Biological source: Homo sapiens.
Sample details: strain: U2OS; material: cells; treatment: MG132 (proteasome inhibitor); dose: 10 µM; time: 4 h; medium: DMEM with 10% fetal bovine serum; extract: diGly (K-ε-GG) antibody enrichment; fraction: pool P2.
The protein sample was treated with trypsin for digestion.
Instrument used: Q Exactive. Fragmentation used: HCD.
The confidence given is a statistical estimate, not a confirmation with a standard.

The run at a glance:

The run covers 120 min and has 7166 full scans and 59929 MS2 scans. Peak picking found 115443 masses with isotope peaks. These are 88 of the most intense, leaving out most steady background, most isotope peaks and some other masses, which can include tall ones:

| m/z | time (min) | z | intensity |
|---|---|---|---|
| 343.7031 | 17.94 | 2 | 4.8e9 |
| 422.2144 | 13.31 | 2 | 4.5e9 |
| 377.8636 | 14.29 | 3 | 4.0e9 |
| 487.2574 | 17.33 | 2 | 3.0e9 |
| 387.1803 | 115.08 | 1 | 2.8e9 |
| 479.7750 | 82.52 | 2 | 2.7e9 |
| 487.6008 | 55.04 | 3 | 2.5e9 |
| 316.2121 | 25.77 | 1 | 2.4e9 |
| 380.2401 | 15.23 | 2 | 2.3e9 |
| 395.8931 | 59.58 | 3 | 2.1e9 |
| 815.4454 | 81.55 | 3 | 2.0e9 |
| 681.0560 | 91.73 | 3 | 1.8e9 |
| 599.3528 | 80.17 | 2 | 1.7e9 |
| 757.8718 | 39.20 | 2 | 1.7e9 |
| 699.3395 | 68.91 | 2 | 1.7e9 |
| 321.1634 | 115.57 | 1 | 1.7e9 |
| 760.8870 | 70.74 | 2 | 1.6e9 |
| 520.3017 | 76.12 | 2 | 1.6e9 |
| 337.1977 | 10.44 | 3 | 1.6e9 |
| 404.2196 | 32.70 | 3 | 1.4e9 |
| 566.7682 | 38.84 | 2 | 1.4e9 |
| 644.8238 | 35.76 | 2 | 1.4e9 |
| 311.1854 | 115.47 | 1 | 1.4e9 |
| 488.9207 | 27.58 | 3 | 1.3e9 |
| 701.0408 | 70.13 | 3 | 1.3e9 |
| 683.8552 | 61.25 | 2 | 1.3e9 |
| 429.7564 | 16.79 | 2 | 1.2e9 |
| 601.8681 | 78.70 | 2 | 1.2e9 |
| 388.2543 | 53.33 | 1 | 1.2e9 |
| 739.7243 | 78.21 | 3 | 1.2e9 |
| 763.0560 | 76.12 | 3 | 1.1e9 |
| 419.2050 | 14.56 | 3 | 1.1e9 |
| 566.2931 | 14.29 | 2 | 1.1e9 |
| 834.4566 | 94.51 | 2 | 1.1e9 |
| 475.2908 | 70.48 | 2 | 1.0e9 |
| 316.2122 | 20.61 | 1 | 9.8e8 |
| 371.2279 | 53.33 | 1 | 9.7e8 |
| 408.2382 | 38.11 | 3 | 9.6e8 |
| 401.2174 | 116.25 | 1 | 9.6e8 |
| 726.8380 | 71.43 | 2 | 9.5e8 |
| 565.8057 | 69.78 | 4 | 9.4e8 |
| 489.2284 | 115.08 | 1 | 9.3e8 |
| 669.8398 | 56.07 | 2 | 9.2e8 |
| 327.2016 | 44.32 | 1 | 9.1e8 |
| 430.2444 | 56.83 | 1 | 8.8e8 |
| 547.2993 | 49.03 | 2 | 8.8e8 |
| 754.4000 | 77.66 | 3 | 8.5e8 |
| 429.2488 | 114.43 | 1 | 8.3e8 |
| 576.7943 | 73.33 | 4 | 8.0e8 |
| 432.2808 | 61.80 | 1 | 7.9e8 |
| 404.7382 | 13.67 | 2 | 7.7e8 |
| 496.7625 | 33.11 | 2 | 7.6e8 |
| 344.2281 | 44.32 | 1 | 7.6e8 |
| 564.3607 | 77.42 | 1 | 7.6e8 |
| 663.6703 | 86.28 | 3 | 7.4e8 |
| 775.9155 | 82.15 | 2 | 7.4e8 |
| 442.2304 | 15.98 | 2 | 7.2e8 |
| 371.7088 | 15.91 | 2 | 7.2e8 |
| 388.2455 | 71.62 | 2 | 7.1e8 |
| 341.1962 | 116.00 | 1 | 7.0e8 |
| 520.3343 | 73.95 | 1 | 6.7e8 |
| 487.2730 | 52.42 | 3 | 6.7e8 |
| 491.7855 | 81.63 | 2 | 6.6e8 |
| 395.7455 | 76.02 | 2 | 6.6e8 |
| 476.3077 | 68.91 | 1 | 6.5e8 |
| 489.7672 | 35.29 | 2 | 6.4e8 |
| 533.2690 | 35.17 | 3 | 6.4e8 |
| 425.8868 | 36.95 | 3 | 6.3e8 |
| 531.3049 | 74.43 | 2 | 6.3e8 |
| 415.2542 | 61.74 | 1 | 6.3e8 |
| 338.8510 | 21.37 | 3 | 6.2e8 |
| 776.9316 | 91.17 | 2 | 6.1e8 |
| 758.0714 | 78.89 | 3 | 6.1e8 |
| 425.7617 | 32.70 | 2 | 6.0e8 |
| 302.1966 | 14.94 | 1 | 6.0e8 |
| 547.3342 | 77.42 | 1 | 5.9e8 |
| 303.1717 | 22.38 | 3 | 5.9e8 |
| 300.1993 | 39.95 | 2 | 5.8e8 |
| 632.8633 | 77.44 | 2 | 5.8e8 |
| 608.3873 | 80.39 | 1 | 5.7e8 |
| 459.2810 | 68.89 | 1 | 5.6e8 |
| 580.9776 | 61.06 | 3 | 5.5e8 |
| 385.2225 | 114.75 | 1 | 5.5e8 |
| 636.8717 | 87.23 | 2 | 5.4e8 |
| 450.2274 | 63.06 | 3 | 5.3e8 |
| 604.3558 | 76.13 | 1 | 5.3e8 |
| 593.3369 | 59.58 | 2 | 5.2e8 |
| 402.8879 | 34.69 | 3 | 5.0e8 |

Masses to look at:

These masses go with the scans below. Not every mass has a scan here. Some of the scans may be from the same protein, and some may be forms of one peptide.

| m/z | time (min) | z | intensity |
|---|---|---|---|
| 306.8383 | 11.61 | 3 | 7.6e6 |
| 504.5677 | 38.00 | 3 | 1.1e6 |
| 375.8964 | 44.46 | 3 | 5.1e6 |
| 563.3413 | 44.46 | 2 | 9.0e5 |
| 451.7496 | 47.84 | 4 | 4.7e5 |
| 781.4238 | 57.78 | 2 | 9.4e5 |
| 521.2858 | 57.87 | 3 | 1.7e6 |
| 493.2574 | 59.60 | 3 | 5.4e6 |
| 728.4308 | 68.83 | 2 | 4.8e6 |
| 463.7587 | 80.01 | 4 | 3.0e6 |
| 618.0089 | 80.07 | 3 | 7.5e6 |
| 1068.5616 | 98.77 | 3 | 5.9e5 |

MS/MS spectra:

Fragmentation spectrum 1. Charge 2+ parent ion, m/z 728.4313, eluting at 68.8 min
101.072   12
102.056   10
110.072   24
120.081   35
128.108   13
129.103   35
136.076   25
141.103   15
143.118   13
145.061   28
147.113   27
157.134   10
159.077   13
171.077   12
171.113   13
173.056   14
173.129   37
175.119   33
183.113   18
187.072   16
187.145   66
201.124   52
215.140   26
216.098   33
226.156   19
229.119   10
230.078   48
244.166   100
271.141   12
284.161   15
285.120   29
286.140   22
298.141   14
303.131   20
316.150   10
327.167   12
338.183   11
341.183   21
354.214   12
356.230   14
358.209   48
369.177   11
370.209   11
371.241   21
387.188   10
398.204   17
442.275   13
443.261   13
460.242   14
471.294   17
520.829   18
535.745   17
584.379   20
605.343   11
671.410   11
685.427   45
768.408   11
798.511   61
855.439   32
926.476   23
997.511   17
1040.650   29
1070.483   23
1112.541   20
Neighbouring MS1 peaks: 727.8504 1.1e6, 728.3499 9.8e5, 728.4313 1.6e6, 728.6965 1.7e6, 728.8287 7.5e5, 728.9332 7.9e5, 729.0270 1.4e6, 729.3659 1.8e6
Best candidate: SGASLK[GG]LTLLNPK
Match confidence: 0.99
Protein: ATP-citrate synthase (ACLY, P53396)
Peak identities:
mz,ion
244.166,y2+
798.511,y7+
358.209,y3+
685.427,y6+
129.103,y1-H2O+
216.098,b3+
1040.650,y8+
285.120,b4-H2O+
145.061,b2+
147.113,y1+
341.183,y3-NH3+
303.131,b4+
584.379,y5+
226.156,y2-H2O+
520.829,y8++
471.294,y4+
398.204,b5-H2O+
443.261,internal SLK[GG]

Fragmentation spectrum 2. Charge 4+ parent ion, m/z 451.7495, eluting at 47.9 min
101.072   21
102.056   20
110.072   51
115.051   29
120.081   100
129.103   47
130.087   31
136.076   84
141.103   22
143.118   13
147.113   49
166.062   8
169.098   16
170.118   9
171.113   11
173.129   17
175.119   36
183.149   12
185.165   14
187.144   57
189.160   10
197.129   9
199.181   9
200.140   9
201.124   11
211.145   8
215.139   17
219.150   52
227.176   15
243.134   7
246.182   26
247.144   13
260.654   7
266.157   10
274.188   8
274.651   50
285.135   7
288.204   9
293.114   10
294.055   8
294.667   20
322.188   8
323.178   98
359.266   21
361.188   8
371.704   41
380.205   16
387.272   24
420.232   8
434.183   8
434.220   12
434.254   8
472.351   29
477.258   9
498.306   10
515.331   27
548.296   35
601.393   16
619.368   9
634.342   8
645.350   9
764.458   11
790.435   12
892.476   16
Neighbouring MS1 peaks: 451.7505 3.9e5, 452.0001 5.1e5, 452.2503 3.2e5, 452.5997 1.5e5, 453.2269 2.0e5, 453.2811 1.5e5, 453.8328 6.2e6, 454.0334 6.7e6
Best candidate: K[GG]HPAPPPSNYEILVK
Match confidence: 0.99
Protein: Exosome complex exonuclease RRP44 (DIS3, Q9Y2L1)
Peak identities:
mz,ion
323.178,b5++
136.076,immonium Y
110.072,immonium H
274.651,b4++
147.113,y1+
129.103,y1-H2O+
371.704,b6++
548.296,b4+
130.087,y1-NH3+
472.351,y4+
246.182,y2+
141.103,internal PA-CO
359.266,y3+
102.056,immonium E
215.139,internal EI-CO
169.098,internal PA
601.393,y5+
380.205,b2+
227.176,internal IL
764.458,y6+
293.114,internal YE
199.181,internal IL-CO
645.350,b5+
477.258,b3+
420.232,b7++
243.134,internal EI

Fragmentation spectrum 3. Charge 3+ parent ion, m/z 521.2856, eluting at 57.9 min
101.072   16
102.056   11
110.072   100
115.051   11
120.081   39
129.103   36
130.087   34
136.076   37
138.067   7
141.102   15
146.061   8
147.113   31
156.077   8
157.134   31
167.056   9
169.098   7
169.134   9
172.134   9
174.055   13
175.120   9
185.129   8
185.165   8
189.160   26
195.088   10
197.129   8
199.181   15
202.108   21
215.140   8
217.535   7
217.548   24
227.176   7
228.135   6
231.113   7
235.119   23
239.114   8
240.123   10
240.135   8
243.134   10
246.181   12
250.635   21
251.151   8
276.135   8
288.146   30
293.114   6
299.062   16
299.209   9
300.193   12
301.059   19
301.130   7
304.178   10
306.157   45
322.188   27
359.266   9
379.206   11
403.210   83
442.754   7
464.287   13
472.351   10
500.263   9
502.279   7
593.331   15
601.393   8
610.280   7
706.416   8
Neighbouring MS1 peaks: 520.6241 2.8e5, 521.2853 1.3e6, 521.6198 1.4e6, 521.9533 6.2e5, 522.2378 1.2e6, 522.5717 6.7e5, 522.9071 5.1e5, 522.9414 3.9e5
Relative to scan 2, the neutral mass is about 242.13 Da lighter. The peaks in common include scan 2's y1+, y2+, y3+, y4+ and y5+. Moved by the same mass, divided by the ion's charge: scan 2's b3+ to 235.119 (b2+ here), b4+ to 306.157 (b3+ here), b5+ to 403.210 (b4+ here), b5++ to 202.108 (b4++ here), b6++ to 250.635 (b5++ here).
Best candidate: HPAPPPSNYEILVK
Match confidence: 0.99
Protein: Exosome complex exonuclease RRP44 (DIS3, Q9Y2L1)
Peak identities:
mz,ion
110.072,immonium H
403.210,b4+
306.157,b3+
136.076,immonium Y
129.103,y1-H2O+
130.087,y1-NH3+
147.113,y1+
288.146,b3-H2O+
235.119,b2+
250.635,b5++
202.108,b4++
199.181,internal IL-CO
141.102,internal PA-CO
246.181,y2+
102.056,immonium E
472.351,y4+
243.134,internal EI
359.266,y3+
500.263,b5+
215.140,internal EI-CO
601.393,y5+
227.176,internal IL
169.098,internal PA
293.114,internal YE

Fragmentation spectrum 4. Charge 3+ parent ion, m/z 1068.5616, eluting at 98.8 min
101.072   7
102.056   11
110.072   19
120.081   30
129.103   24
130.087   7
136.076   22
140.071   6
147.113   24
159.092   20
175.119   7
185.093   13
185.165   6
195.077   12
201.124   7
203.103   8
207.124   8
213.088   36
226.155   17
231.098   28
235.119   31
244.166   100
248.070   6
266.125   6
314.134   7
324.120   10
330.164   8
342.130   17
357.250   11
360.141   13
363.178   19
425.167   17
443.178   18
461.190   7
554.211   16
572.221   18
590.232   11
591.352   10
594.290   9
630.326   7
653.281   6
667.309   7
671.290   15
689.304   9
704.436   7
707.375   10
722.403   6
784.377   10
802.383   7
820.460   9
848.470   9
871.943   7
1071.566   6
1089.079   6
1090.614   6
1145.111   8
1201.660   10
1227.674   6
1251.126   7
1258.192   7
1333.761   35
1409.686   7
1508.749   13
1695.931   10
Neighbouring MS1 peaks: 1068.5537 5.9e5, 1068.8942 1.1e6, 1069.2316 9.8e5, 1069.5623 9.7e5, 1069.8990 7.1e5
Best candidate: ETETEVLLLEHDVPHQPFSQAVLSFLPK
Match confidence: 0.99
Protein: Exosome complex exonuclease RRP44 (DIS3, Q9Y2L1)
Peak identities:
mz,ion
244.166,y2+
213.088,b2-H2O+
1333.761,y12+
235.119,internal PH
120.081,immonium F
231.098,b2+
129.103,y1-H2O+
147.113,y1+
110.072,immonium H
363.178,internal PHQ
572.221,b5-H2O+
443.178,b4-H2O+
226.155,y2-H2O+
342.130,b3-H2O+
671.290,b6-H2O+
1508.749,b13+
360.141,b3+
357.250,y3+
590.232,b5+
102.056,a1+
1695.931,y15+
1201.660,y21++
784.377,b7-H2O+
591.352,y5+
689.304,b6+
848.470,y15++
1145.111,y20++
203.103,a2+
207.124,internal PH-CO
330.164,internal TEV
130.087,y1-NH3+
461.190,b4+
1409.686,b12+
630.326,internal PFSQAV
201.124,internal LS
704.436,y6+
802.383,b7+
1258.192,y22++
101.072,immonium Q
871.943,b15++
722.403,y13-H2O++
266.125,internal HQ

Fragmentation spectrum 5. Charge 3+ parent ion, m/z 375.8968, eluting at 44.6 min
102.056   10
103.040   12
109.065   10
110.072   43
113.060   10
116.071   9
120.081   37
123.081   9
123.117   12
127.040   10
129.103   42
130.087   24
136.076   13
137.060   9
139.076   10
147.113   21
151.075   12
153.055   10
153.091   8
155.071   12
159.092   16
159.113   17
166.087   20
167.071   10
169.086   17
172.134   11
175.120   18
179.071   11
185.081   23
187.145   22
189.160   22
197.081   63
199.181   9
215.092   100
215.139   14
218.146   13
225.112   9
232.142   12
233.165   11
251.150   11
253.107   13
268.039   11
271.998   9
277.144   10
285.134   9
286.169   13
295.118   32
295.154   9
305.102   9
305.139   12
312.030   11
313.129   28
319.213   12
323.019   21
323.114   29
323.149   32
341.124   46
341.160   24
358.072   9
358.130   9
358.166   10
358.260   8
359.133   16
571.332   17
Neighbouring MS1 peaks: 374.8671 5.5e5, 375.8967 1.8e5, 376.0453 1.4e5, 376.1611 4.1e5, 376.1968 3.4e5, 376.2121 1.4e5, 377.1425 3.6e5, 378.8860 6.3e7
Best candidate: LTLLNPK[GG]GR
Match confidence: 0.90
Protein: ATP-citrate synthase (ACLY, P53396)
Peak identities:
mz,ion
187.145,a2+
175.120,y1+
571.332,y4+
215.139,b2+
286.169,y4++
232.142,y2+

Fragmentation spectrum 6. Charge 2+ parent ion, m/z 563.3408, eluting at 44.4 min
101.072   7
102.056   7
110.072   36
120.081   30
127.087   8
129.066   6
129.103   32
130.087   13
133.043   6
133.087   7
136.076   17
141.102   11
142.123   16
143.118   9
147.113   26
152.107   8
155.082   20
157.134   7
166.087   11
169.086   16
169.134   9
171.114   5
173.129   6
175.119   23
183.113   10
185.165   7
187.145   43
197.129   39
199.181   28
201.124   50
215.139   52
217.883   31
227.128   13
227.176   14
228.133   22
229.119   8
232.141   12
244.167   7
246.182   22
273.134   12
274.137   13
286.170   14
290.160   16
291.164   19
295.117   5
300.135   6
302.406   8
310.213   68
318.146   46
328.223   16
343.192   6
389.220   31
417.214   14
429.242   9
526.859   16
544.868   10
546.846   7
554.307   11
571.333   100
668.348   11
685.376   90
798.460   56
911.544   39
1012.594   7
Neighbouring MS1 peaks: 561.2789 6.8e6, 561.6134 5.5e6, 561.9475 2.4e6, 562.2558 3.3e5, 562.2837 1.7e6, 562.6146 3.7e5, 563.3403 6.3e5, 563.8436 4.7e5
The same neutral mass as scan 5, in a different charge state and at about the same time. Shared peaks include scan 5's b2+, y1+, y2+, y4+ and y4++.
Best candidate: LTLLNPK[GG]GR
Match confidence: 0.99
Protein: ATP-citrate synthase (ACLY, P53396)
Peak identities:
mz,ion
571.333,y4+
685.376,y5+
310.213,b3-H2O+
798.460,y6+
215.139,b2+
187.145,a2+
197.129,b2-H2O+
911.544,y7+
199.181,internal LL-CO
175.119,y1+
228.133,internal LN
328.223,b3+
227.176,internal LL
286.170,y4++
232.141,y2+
668.348,y5-NH3+
554.307,y4-NH3+
1012.594,y8+
343.192,y5++

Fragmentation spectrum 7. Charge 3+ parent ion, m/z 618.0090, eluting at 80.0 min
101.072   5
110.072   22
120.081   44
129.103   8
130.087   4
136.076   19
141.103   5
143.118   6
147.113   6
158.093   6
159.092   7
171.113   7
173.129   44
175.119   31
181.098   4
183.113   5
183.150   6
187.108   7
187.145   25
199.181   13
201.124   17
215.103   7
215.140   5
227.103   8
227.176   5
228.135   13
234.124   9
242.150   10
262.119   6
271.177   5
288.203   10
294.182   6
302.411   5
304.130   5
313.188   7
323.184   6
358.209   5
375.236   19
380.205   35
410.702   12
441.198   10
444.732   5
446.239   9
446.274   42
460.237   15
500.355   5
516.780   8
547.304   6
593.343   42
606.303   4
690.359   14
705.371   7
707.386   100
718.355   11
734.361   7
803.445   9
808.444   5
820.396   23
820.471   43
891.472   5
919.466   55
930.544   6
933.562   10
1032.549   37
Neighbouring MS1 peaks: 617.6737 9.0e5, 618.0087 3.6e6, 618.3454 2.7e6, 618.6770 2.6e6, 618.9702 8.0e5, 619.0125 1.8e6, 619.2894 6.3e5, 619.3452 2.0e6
Best candidate: K[GG]HPEVDVLINFASLR
Match confidence: 0.99
Protein: ATP-citrate synthase (ACLY, P53396)
Peak identities:
mz,ion
707.386,y6+
919.466,b7+
120.081,immonium F
173.129,internal SL-CO
820.471,y7+
593.343,y5+
446.274,y4+
1032.549,b8+
380.205,b2+
175.119,y1+
820.396,b6+
110.072,immonium H
375.236,y3+
201.124,internal SL
460.237,b7++
690.359,y6-NH3+
199.181,internal LI-CO
228.135,internal IN
410.702,b6++
933.562,y8+
441.198,internal PEVD
288.203,y2+
803.445,y7-NH3+
446.239,internal INFA
234.124,internal NF-CO
516.780,b8++
227.103,internal PE
215.103,internal VD
187.108,internal VD-CO
705.371,b5+
262.119,internal NF
158.093,y1-NH3+
271.177,y2-NH3+
358.209,y3-NH3+
183.113,internal SL-H2O
227.176,internal LI
891.472,a7+
606.303,b4+

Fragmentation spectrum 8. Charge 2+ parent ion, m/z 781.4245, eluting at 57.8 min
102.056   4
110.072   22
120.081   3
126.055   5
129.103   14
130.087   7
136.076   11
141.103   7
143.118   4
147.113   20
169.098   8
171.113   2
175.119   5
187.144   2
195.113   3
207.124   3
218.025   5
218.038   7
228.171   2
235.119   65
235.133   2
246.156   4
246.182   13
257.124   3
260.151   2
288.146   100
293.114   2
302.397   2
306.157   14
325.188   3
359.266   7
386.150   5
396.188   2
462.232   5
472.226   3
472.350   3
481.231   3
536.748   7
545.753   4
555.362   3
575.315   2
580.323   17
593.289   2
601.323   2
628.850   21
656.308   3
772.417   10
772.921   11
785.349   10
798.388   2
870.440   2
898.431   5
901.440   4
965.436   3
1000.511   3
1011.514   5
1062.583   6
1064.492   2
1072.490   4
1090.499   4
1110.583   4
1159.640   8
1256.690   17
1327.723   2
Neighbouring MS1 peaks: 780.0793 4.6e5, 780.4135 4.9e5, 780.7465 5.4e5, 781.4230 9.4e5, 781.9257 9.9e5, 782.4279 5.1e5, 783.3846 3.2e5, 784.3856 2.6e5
Same neutral mass as scan 3, at another charge and at about the same time. Recurring here: scan 3's b2+, b3+, y1+, y2+, y3+ and y4+.
Best candidate: HPAPPPSNYEILVK
Match confidence: 0.99
Protein: Exosome complex exonuclease RRP44 (DIS3, Q9Y2L1)
Peak identities:
mz,ion
288.146,b3-H2O+
235.119,b2+
110.072,immonium H
628.850,y11++
147.113,y1+
1256.690,y11+
580.323,y10++
306.157,b3+
129.103,y1-H2O+
246.182,y2+
136.076,immonium Y
772.921,p-H2O++ isotope
772.417,p-H2O++
169.098,internal PA
1159.640,y10+
130.087,y1-NH3+
141.103,internal PA-CO
536.748,b10-H2O++
359.266,y3+
1062.583,y9+
545.753,b10++
1072.490,b10-H2O+
1090.499,b10+
102.056,immonium E
481.231,b9++
472.350,y4+
195.113,internal PP
472.226,b9-H2O++
656.308,internal PPPSNY
207.124,a2+
1327.723,y12+
293.114,internal YE
798.388,b8+
396.188,internal PPSN
593.289,b11-H2O++
228.171,y2-H2O+

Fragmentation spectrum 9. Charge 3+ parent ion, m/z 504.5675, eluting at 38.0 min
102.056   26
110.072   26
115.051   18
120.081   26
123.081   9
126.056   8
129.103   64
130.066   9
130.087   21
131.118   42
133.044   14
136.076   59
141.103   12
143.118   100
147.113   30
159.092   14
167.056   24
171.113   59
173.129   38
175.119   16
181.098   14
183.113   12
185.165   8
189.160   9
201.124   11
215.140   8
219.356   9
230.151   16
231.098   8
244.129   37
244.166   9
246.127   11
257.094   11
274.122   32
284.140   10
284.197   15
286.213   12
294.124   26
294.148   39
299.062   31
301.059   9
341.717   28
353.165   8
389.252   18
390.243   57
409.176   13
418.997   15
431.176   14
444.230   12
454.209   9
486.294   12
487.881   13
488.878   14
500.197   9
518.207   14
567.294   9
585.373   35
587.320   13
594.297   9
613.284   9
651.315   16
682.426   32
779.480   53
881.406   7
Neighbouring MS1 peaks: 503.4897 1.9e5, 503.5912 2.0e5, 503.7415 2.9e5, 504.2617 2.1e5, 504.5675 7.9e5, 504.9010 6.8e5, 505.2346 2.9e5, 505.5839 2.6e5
Best candidate: M[Oxidation]PWSITEK[GG]DM[Oxidation]K
Match confidence: 0.90
Protein: Exosome complex exonuclease RRP44 (DIS3, Q9Y2L1)
Peak identities:
mz,ion
129.103,y1-H2O+
294.148,y2+
147.113,y1+
102.056,immonium E
130.087,y1-NH3+
651.315,y4+
230.151,y2-CH4SO+
518.207,b4+
431.176,b3+
181.098,b2-CH4SO+
159.092,immonium W
409.176,y3+
587.320,y4-CH4SO+
567.294,b5-CH4SO+
613.284,b5-H2O+
454.209,b4-CH4SO+
500.197,b4-H2O+
881.406,y6+

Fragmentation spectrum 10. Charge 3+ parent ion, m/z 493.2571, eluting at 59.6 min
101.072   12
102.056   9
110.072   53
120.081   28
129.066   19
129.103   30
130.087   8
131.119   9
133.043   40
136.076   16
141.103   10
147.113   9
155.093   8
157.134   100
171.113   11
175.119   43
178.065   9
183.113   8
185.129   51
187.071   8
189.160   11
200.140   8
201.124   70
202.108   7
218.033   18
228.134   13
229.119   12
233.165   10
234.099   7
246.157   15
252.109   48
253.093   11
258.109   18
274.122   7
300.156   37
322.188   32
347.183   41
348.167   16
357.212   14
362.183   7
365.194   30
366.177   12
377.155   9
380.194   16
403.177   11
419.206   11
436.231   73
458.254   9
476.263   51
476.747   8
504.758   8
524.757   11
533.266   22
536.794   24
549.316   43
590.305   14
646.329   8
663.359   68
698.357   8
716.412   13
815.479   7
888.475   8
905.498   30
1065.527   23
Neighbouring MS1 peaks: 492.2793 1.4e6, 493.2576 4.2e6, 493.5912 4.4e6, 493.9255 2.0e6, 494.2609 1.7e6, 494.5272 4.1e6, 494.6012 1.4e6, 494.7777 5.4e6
Best candidate: LADIC[Carbamidomethyl]K[GG]NLNFR
Match confidence: 0.99
Protein: Exosome complex exonuclease RRP44 (DIS3, Q9Y2L1)
Peak identities:
mz,ion
157.134,a2+
436.231,y3+
201.124,internal DI-CO
663.359,y5+
185.129,b2+
549.316,y4+
175.119,y1+
133.043,immonium C(cam)
300.156,b3+
322.188,y2+
905.498,y6+
120.081,immonium F
1065.527,y7+
533.266,y7++
228.134,internal NL
229.119,internal DI
524.757,y7-NH3++
419.206,y3-NH3+
403.177,internal C[Carbamidomethyl]K[GG]
187.071,internal AD
888.475,y6-NH3+
646.329,y5-NH3+
200.140,internal NL-CO
274.122,internal IC[Carbamidomethyl]

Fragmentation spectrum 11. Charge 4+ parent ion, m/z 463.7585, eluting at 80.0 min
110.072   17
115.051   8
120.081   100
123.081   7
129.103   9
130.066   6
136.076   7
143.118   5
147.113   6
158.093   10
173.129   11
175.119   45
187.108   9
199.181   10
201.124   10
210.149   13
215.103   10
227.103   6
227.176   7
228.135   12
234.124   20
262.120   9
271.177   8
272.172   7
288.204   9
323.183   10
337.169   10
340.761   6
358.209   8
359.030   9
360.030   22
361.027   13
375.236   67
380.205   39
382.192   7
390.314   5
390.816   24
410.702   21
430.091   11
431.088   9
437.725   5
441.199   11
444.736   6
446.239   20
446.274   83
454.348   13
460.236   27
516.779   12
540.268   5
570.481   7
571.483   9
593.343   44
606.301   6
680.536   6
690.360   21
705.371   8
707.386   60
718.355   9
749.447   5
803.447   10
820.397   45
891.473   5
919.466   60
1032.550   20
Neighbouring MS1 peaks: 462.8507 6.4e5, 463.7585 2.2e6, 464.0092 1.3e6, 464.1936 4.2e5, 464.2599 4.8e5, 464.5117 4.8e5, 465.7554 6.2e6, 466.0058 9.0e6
The same neutral mass as scan 7, in a different charge state and at about the same time. Shared peaks include scan 7's b8+, b8++, y1+, y2+, y3+, y4+, y5+ and y6+.
Best candidate: K[GG]HPEVDVLINFASLR
Match confidence: 0.99
Protein: ATP-citrate synthase (ACLY, P53396)
Peak identities:
mz,ion
120.081,immonium F
446.274,y4+
375.236,y3+
707.386,y6+
919.466,b7+
175.119,y1+
820.397,b6+
593.343,y5+
380.205,b2+
460.236,b7++
410.702,b6++
690.360,y6-NH3+
1032.550,b8+
234.124,internal NF-CO
446.239,internal INFA
110.072,immonium H
516.779,b8++
228.135,internal IN
173.129,internal SL-CO
441.199,internal PEVD
158.093,y1-NH3+
199.181,internal LI-CO
803.447,y7-NH3+
215.103,internal VD
201.124,internal SL
187.108,internal VD-CO
288.204,y2+
262.120,internal NF
271.177,y2-NH3+
705.371,b5+
358.209,y3-NH3+
227.176,internal LI
227.103,internal PE
606.301,b4+
540.268,internal PEVDV
891.473,a7+

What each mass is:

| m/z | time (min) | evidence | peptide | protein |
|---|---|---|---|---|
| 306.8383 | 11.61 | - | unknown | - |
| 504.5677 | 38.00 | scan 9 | M[Oxidation]PWSITEK[GG]DM[Oxidation]K | DIS3 |
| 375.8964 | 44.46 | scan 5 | LTLLNPK[GG]GR | ACLY |
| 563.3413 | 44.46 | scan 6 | LTLLNPK[GG]GR | ACLY |
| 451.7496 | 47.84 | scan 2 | K[GG]HPAPPPSNYEILVK | DIS3 |
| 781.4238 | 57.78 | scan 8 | HPAPPPSNYEILVK | DIS3 |
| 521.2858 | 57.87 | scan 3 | HPAPPPSNYEILVK | DIS3 |
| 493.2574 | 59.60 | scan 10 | LADIC[Carbamidomethyl]K[GG]NLNFR | DIS3 |
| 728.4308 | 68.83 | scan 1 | SGASLK[GG]LTLLNPK | ACLY |
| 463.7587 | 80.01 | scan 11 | K[GG]HPEVDVLINFASLR | ACLY |
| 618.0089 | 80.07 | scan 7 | K[GG]HPEVDVLINFASLR | ACLY |
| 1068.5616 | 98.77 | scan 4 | ETETEVLLLEHDVPHQPFSQAVLSFLPK | DIS3 |

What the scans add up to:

- Scans 1, 5, 6, 7 and 11: 3 peptides of ATP-citrate synthase (ACLY, P53396). These scans cover residues 260-274 and 562-576 of its 1101 residues.
- Scans 2, 3, 4, 8, 9 and 10: 5 peptides of Exosome complex exonuclease RRP44 (DIS3, Q9Y2L1). These scans cover residues 427-465, 690-704 and 810-820 of its 958 residues.